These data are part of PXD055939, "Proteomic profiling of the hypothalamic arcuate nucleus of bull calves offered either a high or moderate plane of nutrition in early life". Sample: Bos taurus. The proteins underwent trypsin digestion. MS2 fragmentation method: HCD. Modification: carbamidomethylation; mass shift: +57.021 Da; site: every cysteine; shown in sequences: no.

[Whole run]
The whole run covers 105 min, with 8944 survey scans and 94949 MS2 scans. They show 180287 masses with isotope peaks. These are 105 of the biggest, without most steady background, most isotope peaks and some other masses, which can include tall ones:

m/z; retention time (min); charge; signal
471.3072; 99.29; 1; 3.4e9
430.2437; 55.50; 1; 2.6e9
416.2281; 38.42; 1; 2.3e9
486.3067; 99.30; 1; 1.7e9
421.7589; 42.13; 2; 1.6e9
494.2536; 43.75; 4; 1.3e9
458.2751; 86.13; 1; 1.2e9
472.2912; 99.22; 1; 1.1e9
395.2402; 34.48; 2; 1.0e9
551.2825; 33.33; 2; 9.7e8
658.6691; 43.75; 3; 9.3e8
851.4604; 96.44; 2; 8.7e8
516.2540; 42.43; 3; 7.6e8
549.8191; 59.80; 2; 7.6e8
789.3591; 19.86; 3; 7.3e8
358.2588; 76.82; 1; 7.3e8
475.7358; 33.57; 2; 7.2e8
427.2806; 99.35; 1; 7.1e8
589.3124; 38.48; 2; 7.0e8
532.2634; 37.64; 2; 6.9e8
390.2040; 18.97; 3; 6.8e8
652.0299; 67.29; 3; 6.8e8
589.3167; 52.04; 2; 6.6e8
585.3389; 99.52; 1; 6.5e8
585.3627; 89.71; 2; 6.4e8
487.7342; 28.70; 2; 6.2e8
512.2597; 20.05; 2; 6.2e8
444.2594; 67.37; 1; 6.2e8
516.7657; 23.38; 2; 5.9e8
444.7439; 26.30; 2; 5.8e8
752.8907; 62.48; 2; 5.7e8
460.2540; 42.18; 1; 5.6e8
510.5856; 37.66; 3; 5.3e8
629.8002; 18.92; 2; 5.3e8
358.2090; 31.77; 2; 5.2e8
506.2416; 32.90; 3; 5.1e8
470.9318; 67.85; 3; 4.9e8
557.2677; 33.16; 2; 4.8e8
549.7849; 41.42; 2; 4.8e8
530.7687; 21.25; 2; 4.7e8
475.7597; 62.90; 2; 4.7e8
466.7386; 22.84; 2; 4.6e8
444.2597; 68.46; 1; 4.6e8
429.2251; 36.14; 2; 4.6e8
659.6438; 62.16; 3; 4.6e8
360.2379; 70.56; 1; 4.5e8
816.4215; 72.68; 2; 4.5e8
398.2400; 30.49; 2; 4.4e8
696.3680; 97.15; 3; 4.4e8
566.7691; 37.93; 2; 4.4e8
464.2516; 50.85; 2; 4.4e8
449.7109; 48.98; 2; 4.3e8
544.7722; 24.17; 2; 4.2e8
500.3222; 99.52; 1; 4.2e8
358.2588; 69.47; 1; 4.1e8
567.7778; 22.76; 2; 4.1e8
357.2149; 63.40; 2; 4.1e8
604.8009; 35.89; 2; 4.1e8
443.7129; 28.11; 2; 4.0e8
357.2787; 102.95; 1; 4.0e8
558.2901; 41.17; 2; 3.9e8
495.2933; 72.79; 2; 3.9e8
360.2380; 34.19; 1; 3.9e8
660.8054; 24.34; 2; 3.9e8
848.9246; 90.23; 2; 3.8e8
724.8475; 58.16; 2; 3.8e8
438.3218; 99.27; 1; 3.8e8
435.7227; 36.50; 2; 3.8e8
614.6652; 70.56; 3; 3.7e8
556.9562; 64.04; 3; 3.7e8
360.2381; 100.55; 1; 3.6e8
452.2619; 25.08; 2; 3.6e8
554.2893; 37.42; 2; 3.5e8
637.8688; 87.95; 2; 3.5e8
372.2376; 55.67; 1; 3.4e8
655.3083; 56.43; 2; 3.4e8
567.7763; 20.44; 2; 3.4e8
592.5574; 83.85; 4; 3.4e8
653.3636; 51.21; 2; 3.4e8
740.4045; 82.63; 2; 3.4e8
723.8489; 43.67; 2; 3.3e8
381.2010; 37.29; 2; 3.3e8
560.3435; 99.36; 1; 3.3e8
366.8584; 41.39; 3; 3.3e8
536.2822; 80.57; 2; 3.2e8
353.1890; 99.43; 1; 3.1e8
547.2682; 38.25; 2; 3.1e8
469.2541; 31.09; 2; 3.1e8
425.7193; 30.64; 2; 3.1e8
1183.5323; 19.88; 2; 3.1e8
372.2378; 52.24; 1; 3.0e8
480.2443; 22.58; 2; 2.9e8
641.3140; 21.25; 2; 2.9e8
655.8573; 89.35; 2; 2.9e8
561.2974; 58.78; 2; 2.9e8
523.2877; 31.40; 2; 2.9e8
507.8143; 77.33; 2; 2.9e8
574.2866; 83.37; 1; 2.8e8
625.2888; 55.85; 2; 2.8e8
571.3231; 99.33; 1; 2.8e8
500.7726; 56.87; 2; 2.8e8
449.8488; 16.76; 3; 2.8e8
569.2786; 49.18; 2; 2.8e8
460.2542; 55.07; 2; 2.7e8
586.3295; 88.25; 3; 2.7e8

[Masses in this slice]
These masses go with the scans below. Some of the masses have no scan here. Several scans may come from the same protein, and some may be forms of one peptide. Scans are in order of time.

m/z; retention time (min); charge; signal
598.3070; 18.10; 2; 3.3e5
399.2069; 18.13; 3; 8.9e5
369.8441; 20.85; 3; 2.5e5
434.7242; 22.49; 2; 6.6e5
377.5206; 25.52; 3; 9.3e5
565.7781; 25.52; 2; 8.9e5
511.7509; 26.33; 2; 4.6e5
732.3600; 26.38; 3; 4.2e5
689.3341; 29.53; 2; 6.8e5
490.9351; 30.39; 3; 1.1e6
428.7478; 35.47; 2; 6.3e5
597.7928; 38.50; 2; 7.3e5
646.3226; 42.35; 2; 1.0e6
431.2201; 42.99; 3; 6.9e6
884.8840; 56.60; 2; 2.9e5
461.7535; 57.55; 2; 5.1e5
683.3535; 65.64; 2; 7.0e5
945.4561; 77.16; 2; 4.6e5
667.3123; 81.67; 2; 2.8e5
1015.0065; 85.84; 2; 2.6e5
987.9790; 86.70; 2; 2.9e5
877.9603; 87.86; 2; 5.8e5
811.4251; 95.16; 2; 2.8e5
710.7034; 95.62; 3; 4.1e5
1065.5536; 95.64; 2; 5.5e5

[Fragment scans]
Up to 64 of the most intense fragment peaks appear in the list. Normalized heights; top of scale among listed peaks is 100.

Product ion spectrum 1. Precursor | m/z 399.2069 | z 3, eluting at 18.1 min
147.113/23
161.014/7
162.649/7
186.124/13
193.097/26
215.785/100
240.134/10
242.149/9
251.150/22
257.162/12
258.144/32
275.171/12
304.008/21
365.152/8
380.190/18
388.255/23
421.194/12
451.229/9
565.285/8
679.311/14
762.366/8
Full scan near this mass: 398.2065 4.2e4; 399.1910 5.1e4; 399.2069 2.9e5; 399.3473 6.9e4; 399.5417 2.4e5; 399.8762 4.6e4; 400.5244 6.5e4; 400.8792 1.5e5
Call: LHEANNELQK [almost certain]
From: Hook microtubule tethering protein 3 (HOOK3, A0A3Q1LF92)
Matched peaks:
- y2-NH3, 258.14
- y1, 147.11
- y3, 388.26
- b2, 251.15
- b3, 380.19
- b6, 679.31
- y2-H2O, 257.16
- y2, 275.17
- b4, 451.23

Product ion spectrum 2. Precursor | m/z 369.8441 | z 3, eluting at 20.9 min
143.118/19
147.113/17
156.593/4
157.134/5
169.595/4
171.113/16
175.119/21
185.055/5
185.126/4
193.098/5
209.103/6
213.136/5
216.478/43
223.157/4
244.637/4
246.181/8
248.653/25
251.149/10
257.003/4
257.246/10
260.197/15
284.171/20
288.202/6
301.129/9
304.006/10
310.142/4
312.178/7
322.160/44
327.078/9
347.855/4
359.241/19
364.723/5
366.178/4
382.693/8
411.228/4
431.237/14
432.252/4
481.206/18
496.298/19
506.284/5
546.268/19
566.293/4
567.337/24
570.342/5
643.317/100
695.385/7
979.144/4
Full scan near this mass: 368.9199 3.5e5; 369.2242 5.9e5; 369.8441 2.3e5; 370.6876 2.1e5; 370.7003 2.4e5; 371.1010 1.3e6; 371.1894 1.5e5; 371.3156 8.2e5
Call: DDLHSDLHR [highly likely]
From: Basement membrane-specific heparan sulfate proteoglycan core protein (LAMA1, F1MEG3)
Matched peaks:
- y1, 175.12
- b4, 481.21
- y6^2, 382.69
- y2, 312.18
- y3^2, 213.14
- y2^2, 156.59

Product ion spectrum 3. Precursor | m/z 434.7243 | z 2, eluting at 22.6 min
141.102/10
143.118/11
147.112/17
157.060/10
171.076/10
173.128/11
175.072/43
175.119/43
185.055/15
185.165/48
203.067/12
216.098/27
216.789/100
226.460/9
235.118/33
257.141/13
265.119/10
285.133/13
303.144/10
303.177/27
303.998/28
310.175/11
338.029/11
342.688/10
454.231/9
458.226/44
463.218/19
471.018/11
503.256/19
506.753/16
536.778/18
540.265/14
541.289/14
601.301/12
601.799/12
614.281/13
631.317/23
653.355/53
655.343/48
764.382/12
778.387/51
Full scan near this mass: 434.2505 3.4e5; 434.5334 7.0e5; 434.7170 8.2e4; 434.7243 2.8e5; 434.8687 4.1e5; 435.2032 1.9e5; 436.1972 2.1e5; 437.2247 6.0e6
Call: SQLETYK [highly likely]
From: Hook microtubule tethering protein 3 (HOOK3, A0A3Q1LF92)
Matched peaks:
- y5, 653.36
- b4, 458.23
- b2, 216.10
- y1, 147.11
- y4, 540.27
- y6-NH3, 764.38
- y2, 310.18

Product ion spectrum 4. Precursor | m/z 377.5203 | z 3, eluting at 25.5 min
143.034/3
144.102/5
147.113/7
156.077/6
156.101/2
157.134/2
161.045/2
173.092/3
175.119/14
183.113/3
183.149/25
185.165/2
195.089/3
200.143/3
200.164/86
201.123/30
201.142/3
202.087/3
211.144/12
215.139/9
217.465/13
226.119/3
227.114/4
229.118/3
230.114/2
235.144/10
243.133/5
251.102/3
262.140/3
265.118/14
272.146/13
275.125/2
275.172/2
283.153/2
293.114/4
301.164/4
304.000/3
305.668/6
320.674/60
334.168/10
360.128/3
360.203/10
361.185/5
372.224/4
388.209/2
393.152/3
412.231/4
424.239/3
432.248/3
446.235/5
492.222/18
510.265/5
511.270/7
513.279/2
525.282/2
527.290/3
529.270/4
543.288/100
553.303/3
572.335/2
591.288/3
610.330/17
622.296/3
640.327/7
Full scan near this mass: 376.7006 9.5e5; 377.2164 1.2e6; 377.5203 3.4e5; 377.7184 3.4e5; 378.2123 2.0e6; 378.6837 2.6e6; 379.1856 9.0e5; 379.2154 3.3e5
Call: DLYEPTHGAK [highly likely]
From: Bifunctional 3'-phosphoadenosine 5'-phosphosulfate synthase 1 (PAPSS1, A0A3Q1MH62)
Matched peaks:
- a2, 201.12
- y6, 610.33
- y1, 147.11
- y6^2, 305.67
- y7-H2O^2, 361.19
- y4, 412.23
- b2, 229.12
- y5, 513.28
- y3, 275.17

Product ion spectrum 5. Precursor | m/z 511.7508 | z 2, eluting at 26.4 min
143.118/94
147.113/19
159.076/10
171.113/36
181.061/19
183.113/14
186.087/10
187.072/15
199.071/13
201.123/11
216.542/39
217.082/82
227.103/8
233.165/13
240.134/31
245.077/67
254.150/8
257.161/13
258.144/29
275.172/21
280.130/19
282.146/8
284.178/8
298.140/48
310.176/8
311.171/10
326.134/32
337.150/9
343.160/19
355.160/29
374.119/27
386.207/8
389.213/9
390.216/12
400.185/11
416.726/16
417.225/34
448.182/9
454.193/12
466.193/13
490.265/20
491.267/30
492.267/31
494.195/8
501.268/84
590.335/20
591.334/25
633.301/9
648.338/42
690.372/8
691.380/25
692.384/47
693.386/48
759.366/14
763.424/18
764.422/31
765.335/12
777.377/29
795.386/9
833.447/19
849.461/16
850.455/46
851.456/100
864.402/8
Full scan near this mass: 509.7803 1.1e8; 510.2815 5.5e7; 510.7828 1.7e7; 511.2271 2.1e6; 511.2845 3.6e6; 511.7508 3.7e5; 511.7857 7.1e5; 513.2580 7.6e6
Call: FLEHGEYK [highly likely]
From: MAGUK p55 subfamily member 3 (MPP3, E1BGZ5)
Matched peaks:
- y1, 147.11
- a2, 233.17
- y5, 633.30
- y2, 310.18
Looks chimeric with: DEEFPEQK, 2+, precursor 511.23. Ions: b2 245.08, y2 275.17, b3 374.12, y4 501.27, y5 648.34, y6 777.38

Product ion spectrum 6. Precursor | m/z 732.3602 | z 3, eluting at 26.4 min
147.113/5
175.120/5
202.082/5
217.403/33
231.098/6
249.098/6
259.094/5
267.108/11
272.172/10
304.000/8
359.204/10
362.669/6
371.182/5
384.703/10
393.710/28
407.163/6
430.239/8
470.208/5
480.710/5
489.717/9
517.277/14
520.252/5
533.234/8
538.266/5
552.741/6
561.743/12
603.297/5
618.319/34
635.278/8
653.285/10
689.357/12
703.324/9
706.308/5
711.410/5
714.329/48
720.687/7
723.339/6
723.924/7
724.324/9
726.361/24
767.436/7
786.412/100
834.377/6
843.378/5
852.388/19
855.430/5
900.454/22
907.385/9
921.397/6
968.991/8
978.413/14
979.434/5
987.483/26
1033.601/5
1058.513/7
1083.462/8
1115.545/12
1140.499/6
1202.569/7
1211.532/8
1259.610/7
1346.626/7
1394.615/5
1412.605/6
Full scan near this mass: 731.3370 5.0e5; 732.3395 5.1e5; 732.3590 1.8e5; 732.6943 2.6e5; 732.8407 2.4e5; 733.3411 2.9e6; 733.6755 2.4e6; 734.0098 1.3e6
Call: EEDCQSPTSKPPKPEQPLK [highly likely]
From: Eukaryotic translation initiation factor 4B (EIF4B, F1MYS7)
Matched peaks:
- parent-H2O^3, 726.36
- y17^2, 968.99
- y13^2, 723.92
- y14^2, 767.44
- a2, 231.10
- y1, 147.11
- y9, 1033.60
- y6, 711.41
- b2, 259.09
Looks chimeric with: EHASIDAQSGSGASNPATSASPR, 3+, precursor 733.34. Ions: y1 175.12, b2 267.11, y2 272.17, y3 359.20, y4 430.24, y5 517.28, b5 538.27, y6 618.32, y7 689.36, b7 724.32, y8 786.41, b8 852.39, y9 900.45, y10 987.48, y12 1115.55, b12 1140.50, y13 1202.57, b13 1211.53, y15 1346.63, b15 1412.61

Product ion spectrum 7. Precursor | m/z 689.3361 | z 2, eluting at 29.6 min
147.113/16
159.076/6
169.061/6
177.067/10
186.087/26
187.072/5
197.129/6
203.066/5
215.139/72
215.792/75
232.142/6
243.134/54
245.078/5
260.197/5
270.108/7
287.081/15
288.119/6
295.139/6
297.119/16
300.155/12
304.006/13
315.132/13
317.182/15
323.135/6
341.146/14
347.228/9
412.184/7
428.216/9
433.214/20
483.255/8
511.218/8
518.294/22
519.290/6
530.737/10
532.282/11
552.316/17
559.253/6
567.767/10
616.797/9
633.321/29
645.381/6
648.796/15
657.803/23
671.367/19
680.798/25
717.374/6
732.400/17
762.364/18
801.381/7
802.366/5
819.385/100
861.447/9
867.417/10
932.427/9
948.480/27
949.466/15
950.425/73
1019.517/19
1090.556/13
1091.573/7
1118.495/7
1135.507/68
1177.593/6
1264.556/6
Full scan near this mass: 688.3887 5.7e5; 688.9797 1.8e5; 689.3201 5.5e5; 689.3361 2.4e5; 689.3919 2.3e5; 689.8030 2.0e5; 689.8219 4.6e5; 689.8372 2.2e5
Call: EASAASESLVSNGR [highly likely]
From: Basement membrane-specific heparan sulfate proteoglycan core protein (LAMA1, F1MEG3)
Matched peaks:
- y9, 948.48
- y4, 433.21
- y10, 1019.52
- y7, 732.40
- b4-H2O, 341.15
- y11, 1090.56
- y5, 532.28
- y8, 861.45
- b5-H2O, 412.18
- b3-H2O, 270.11
- y2, 232.14
- y12, 1177.59
- b3, 288.12
Looks chimeric with: LEGQMGEDGNSIK, 2+, precursor 689.32. Ions: y1 147.11, b2 243.13, y2 260.20, b3 300.16, y3 347.23, b4 428.22, y5 518.29, y6 633.32, y7 762.36, y8 819.39, y9 950.43, y11 1135.51, y12 1264.56

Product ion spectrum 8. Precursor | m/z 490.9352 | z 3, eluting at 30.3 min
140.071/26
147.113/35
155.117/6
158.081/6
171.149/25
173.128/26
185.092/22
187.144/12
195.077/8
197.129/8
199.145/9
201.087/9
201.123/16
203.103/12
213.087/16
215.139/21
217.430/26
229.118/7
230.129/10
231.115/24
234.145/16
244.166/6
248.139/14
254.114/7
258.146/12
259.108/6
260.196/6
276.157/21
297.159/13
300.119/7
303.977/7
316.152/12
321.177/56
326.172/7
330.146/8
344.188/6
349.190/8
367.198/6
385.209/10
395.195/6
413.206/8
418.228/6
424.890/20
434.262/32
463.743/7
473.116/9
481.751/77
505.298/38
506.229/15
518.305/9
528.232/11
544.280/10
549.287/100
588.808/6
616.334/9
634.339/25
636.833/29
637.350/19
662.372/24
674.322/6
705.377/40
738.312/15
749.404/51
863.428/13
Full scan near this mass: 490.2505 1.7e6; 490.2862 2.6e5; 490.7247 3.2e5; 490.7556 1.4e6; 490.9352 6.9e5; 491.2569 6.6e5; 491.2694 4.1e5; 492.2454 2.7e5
Call: VVPAQLSEEGSARK [highly likely]
From: Eukaryotic translation initiation factor 4B (EIF4B, F1MYS7)
Matched peaks:
- y1, 147.11
- y12^2, 636.83
- a2, 171.15
- y12^3, 424.89
- y8, 863.43
- y10-NH3^2, 544.28
- y5, 518.31
- b2, 199.15
Looks chimeric with: ETSLDISSK, 2+, precursor 490.25. Ions: y2 234.15, y3 321.18, y4 434.26, y5 549.29, y6 662.37, y7 749.40

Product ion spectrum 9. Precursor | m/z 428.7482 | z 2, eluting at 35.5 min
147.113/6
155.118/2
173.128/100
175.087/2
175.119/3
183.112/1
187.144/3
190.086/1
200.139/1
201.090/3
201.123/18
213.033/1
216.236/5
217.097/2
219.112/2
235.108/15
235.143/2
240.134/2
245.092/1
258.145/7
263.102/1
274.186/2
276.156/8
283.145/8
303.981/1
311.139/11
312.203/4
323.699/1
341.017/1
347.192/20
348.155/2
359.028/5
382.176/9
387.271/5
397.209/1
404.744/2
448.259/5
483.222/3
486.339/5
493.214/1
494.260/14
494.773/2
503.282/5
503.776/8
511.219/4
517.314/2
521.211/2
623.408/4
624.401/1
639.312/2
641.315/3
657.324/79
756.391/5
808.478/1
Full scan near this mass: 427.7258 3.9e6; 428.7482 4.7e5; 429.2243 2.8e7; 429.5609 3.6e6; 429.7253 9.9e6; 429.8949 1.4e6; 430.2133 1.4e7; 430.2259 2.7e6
Call: EPLGATIR [highly likely]
From: MAGUK p55 subfamily member 3 (MPP3, E1BGZ5)
Matched peaks:
- y1, 175.12
- y5, 517.31
- b4, 397.21
Looks chimeric with: TVYFAEK, 2+, precursor 429.22. Ions: y1 147.11, b2 201.12, y2 276.16, y3 347.19, y4 494.26, y5 657.32, y6 756.39

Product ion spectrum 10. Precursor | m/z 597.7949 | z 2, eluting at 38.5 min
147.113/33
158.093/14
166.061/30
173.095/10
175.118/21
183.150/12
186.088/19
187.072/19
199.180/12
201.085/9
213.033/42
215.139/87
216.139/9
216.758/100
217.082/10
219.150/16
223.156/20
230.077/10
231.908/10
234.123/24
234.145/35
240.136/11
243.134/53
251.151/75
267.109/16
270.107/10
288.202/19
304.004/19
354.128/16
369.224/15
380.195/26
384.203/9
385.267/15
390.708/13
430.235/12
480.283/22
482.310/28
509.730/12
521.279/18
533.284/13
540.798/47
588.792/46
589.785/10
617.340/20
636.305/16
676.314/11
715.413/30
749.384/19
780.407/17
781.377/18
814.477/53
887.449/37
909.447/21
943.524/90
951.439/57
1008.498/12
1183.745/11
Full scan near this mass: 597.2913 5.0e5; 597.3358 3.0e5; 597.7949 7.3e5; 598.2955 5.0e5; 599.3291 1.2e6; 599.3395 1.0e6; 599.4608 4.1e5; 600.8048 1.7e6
Call: EGVEYHFVSK [almost certain]
From: MAGUK p55 subfamily member 3 (MPP3, E1BGZ5)
Matched peaks:
- parent-H2O^2, 588.79
- y2, 234.15
- y1, 147.11
- y4, 480.28
- y7, 909.45
- y5, 617.34
- b2, 187.07
- y6, 780.41
- y6^2, 390.71

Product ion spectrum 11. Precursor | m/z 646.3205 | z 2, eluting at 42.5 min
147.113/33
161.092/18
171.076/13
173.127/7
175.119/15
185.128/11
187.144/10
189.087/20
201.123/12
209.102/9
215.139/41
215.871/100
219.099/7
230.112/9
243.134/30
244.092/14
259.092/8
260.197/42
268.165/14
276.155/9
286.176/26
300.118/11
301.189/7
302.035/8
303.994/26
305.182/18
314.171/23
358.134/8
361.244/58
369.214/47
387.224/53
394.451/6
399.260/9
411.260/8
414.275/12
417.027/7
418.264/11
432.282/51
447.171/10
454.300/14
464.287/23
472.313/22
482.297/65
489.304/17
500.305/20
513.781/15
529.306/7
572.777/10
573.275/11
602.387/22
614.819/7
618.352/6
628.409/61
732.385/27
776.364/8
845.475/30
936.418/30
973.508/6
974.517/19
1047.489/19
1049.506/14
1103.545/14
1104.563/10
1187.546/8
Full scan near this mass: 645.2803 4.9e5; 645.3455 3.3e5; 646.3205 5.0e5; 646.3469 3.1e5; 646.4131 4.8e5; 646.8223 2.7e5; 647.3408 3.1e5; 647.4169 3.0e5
Call: TSEELNEALSAK [almost certain]
From: Hook microtubule tethering protein 3 (HOOK3, A0A3Q1LF92)
Matched peaks:
- y1, 147.11
- y8, 845.48
- y7, 732.39
- b2, 189.09
- y9, 974.52
- y3, 305.18
- a2, 161.09
- y5, 489.30
- y10, 1103.55
- b2-H2O, 171.08
- y2-NH3, 201.12
- b3-H2O, 300.12
- y4, 418.26
- b4, 447.17
- y6, 618.35

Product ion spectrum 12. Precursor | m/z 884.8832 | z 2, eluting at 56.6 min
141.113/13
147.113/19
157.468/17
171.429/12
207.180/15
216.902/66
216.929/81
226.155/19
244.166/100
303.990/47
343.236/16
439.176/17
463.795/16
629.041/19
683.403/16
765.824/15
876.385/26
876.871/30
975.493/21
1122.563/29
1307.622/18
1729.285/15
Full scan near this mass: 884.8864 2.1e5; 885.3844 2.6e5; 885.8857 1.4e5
Call: GCDEGQFNEQNFVPK [highly likely]
From: 3-oxoacyl-[acyl-carrier-protein] synthase, mitochondrial (OXSM, Q0VCA7)
Matched peaks:
- y2, 244.17
- y9, 1122.56
- y8, 975.49
- y1, 147.11
- y2-H2O, 226.16
- y3, 343.24

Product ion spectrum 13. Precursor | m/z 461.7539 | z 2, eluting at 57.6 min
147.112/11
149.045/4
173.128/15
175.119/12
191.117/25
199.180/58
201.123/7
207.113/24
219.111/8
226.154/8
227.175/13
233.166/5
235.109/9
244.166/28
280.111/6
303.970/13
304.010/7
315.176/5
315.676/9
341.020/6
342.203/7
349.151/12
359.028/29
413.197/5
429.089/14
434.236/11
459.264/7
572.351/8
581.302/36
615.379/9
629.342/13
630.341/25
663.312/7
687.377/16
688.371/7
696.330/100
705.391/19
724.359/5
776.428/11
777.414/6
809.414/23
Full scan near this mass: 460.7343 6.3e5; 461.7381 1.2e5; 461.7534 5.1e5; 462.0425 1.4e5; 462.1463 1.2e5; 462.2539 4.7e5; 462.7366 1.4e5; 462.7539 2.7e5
Call: LLDFTSAR [almost certain]
From: Basement membrane-specific heparan sulfate proteoglycan core protein (LAMA1, F1MEG3)
Matched peaks:
- y6, 696.33
- a2, 199.18
- y5, 581.30
- y7, 809.41
- b2, 227.18
- y1, 175.12
- y4, 434.24
- b3, 342.20
- y3-H2O, 315.18

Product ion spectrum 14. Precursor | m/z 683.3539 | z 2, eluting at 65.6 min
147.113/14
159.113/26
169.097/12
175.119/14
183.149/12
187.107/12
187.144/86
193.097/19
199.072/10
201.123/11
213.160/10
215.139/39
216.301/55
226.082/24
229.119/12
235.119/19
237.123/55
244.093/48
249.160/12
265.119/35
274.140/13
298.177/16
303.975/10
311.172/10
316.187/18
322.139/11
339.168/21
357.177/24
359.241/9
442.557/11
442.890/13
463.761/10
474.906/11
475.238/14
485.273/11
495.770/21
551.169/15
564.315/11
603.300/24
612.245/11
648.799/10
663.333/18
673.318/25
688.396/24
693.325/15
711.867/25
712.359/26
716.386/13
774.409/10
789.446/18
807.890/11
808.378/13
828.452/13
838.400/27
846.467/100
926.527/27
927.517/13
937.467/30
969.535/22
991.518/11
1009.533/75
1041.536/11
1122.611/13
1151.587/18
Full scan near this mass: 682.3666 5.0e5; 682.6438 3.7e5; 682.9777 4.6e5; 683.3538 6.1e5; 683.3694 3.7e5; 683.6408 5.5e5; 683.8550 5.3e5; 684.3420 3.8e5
Call: ENLYGTSLEAIR [almost certain]
From: MAGUK p55 subfamily member 3 (MPP3, E1BGZ5)
Matched peaks:
- y8, 846.47
- y9, 1009.53
- b2, 244.09
- b3, 357.18
- b2-H2O, 226.08
- y6, 688.40
- b3-H2O, 339.17
- y7, 789.45
- y1, 175.12
- y10, 1122.61
- y8-H2O, 828.45
- int. YGT, 322.14
- y9-H2O, 991.52
- y3, 359.24

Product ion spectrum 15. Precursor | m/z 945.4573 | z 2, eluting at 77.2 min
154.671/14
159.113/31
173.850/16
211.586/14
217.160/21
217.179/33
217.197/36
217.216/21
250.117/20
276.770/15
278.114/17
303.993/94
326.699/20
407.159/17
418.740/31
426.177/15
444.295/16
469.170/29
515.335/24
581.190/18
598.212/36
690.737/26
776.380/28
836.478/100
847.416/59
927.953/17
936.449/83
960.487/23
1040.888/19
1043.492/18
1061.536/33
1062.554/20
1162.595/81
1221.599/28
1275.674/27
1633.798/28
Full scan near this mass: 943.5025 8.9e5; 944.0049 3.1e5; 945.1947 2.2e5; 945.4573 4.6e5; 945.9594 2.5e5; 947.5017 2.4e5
Call: QQNDELTTLADDAQSLK [highly likely]
From: Hook microtubule tethering protein 3 (HOOK3, A0A3Q1LF92)
Matched peaks:
- parent-H2O^2, 936.45
- y11, 1162.60
- y8, 847.42
- b5-NH3, 598.21
- y10, 1061.54
- b4-NH3, 469.17
- y15, 1633.80
- y7, 776.38
- y12, 1275.67
- y9, 960.49
- b9, 1043.49

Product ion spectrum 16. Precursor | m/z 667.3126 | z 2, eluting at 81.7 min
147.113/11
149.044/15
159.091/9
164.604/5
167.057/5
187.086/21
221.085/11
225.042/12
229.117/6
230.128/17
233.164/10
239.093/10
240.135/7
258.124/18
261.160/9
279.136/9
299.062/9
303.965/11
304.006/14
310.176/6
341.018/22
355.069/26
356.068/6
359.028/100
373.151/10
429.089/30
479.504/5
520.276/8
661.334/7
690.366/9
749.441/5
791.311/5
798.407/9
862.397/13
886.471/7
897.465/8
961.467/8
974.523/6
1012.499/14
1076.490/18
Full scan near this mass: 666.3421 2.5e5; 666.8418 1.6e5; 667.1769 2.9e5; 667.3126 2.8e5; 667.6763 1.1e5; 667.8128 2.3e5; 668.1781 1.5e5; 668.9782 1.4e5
Call: AWDVLM(ox)EYYK [almost certain]
From: Bifunctional 3'-phosphoadenosine 5'-phosphosulfate synthase 1 (PAPSS1, A0A3Q1MH62)
Matched peaks:
- y8, 1076.49
- b2, 258.12
- a2, 230.13
- y8-CH4SO, 1012.50
- y6, 862.40
- y1, 147.11
- b3, 373.15
- immonium W, 159.09
- y6-CH4SO, 798.41
- y7-CH4SO, 897.47
- y7, 961.47
- y2, 310.18

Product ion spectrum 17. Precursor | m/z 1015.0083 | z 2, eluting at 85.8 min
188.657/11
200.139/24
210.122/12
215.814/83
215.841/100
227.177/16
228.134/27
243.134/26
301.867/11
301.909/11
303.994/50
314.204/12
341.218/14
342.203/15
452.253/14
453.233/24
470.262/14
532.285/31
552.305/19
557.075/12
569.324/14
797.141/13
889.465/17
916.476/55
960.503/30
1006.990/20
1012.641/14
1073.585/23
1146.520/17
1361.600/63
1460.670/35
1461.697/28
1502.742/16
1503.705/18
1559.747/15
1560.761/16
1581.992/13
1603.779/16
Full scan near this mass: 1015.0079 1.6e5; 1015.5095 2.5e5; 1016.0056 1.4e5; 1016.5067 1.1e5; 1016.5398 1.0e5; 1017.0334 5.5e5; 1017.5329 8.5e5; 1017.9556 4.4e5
Call: QVLEVVSQDDPTWWQAK [almost certain]
From: MAGUK p55 subfamily member 3 (MPP3, E1BGZ5)
Matched peaks:
- y11, 1361.60
- y7, 916.48
- y12, 1460.67
- y4, 532.29
- b2, 228.13
- int. LE, 243.13
- b4-NH3, 453.23
- a2, 200.14
- b5-NH3, 552.31
- y9, 1146.52
- y13 13C, 1560.76
- y13, 1559.75
- int. VLE, 342.20
- b4-H2O, 452.25
- b3, 341.22
- b5, 569.32
- b4, 470.26
- b2-H2O, 210.12

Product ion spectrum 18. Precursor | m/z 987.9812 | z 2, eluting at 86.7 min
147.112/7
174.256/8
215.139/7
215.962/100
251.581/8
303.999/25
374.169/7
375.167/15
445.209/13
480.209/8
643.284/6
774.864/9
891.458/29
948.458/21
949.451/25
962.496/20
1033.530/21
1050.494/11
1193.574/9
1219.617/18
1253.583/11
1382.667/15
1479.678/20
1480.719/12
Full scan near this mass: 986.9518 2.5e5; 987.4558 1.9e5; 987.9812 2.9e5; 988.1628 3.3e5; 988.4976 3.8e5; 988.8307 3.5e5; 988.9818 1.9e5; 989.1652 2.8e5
Call: LTSQYYWAAPEAYLGNK [highly likely]
From: Basement membrane-specific heparan sulfate proteoglycan core protein (LAMA1, F1MEG3)
Matched peaks:
- y8, 891.46
- y10, 1033.53
- y9, 962.50
- y11, 1219.62
- y12, 1382.67
- int. TSQY, 480.21
- b2, 215.14
- y1, 147.11

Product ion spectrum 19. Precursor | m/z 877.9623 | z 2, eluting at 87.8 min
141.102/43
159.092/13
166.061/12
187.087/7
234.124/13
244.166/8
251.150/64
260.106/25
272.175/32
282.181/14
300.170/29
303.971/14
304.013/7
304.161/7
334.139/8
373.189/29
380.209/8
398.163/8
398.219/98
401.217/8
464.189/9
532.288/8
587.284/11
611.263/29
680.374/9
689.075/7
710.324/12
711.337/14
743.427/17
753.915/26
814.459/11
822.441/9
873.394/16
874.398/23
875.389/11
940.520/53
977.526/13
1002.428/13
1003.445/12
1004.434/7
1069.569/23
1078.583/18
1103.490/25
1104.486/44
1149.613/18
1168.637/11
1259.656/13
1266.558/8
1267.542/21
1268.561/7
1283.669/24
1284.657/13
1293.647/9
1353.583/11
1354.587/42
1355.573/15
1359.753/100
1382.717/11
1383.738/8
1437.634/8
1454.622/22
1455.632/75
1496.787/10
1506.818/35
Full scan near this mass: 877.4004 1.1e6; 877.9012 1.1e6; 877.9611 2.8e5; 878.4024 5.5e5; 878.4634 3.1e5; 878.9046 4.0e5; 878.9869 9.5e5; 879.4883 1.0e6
Call: VCLVDVEPDALQQLR [highly likely]
From: MAGUK p55 subfamily member 3 (MPP3, E1BGZ5)
Matched peaks:
- y8, 940.52
- b3, 373.19
- b2, 260.11
- y11, 1283.67
- y9, 1069.57
- y12, 1382.72
- b5, 587.28
- y10, 1168.64
Looks chimeric with: IWTSYTEYVFCRE, 2+, precursor 877.40. Ions: b2 300.17, y2 304.16, b3 401.22, y3 464.19, y4 611.26, y5 710.32, y6 873.39, y7 1002.43, y10 1353.58, y11 1454.62

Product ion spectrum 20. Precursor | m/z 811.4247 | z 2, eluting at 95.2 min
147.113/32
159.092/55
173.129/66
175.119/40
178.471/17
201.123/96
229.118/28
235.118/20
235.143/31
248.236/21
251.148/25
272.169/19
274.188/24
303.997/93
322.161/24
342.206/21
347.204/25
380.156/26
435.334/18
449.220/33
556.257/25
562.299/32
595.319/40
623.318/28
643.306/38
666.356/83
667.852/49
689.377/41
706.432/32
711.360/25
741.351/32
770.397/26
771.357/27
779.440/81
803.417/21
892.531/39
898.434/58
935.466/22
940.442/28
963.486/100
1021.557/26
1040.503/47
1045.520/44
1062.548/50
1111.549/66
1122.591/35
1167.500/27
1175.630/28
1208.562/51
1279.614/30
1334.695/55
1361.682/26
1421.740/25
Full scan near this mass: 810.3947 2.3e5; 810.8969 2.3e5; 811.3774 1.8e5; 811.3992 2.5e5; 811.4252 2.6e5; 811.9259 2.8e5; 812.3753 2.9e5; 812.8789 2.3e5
Call: SLSPDTELLATFATR [almost certain]
From: Basement membrane-specific heparan sulfate proteoglycan core protein (LAMA1, F1MEG3)
Matched peaks:
- b2, 201.12
- y6, 666.36
- y7, 779.44
- a2, 173.13
- y12, 1334.70
- y12^2, 667.85
- y5, 595.32
- y1, 175.12
- y8, 892.53
- y9, 1021.56
- int. PDTEL, 556.26
- y13^2, 711.36
- y3, 347.20
- y13, 1421.74

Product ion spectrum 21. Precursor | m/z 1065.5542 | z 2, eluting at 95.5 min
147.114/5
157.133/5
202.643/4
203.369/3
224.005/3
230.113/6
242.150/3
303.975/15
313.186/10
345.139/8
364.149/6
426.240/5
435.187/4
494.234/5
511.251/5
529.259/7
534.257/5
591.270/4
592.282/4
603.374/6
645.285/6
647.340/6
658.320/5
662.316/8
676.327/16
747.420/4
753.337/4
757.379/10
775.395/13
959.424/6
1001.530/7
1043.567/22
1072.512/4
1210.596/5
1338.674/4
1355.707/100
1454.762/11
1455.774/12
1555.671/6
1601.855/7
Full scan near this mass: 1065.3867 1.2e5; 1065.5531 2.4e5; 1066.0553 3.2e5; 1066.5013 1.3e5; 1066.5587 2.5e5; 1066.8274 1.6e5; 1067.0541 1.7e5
Call: AIQTDFVPSQPDLDTILEK [highly likely]
From: Syntaphilin (SNPH, A0A3Q1MH92)
Matched peaks:
- y12, 1355.71
- y9, 1043.57
- b6, 676.33
- b7, 775.40
- y13 13C, 1455.77
- y13, 1454.76
- b7-H2O, 757.38
- b3, 313.19
- int. QTD, 345.14
- y14, 1601.86
- b5, 529.26
- int. TDF, 364.15
- y5, 603.37
- int. QT, 230.11
- b6-H2O, 658.32
- a2, 157.13
- b5-H2O, 511.25
- y1, 147.11
- y12-NH3, 1338.67
- int. IQ, 242.15

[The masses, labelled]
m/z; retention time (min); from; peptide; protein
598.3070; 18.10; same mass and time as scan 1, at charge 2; LHEANNELQK; HOOK3
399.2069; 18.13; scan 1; LHEANNELQK; HOOK3
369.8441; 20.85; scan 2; DDLHSDLHR; LAMA1
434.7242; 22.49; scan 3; SQLETYK; HOOK3
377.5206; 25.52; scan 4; DLYEPTHGAK; PAPSS1
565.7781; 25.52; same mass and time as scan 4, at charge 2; DLYEPTHGAK; PAPSS1
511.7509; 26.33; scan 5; FLEHGEYK; MPP3
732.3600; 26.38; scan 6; EEDCQSPTSKPPKPEQPLK; EIF4B
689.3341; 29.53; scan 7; EASAASESLVSNGR; LAMA1
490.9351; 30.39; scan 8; VVPAQLSEEGSARK; EIF4B
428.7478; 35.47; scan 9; EPLGATIR; MPP3
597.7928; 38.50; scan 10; EGVEYHFVSK; MPP3
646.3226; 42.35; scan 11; TSEELNEALSAK; HOOK3
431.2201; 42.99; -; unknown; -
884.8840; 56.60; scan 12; GCDEGQFNEQNFVPK; OXSM
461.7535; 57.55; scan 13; LLDFTSAR; LAMA1
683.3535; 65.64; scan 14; ENLYGTSLEAIR; MPP3
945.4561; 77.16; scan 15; QQNDELTTLADDAQSLK; HOOK3
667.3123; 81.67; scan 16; AWDVLM(ox)EYYK; PAPSS1
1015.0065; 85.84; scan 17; QVLEVVSQDDPTWWQAK; MPP3
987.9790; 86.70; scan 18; LTSQYYWAAPEAYLGNK; LAMA1
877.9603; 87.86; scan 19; VCLVDVEPDALQQLR; MPP3
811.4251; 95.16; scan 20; SLSPDTELLATFATR; LAMA1
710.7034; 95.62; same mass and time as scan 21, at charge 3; AIQTDFVPSQPDLDTILEK; SNPH
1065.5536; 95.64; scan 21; AIQTDFVPSQPDLDTILEK; SNPH

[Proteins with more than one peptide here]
- Scans 1, 3, 11 and 15: 4 peptides of Hook microtubule tethering protein 3 (HOOK3, A0A3Q1LF92). These scans cover residues 181-192, 284-300, 366-372 and 555-564 of its 725 residues.
- Scans 2, 7, 13, 18 and 20: 5 peptides of Basement membrane-specific heparan sulfate proteoglycan core protein (LAMA1, F1MEG3). These scans cover residues 219-226, 416-424, 567-583, 1933-1946 and 2507-2521 of its 3089 residues.
- Scans 4 and 16: 2 peptides of Bifunctional 3'-phosphoadenosine 5'-phosphosulfate synthase 1 (PAPSS1, A0A3Q1MH62). These scans cover residues 547-556 and 622-631 of its 636 residues.
- Scans 5, 9, 10, 14, 17 and 19: 6 peptides of MAGUK p55 subfamily member 3 (MPP3, E1BGZ5). These scans cover residues 145-152, 258-274, 430-439, 451-470 and 478-492 of its 585 residues.
- Scans 6 and 8: 2 peptides of Eukaryotic translation initiation factor 4B (EIF4B, F1MYS7). These scans cover residues 459-477 and 517-530 of its 615 residues.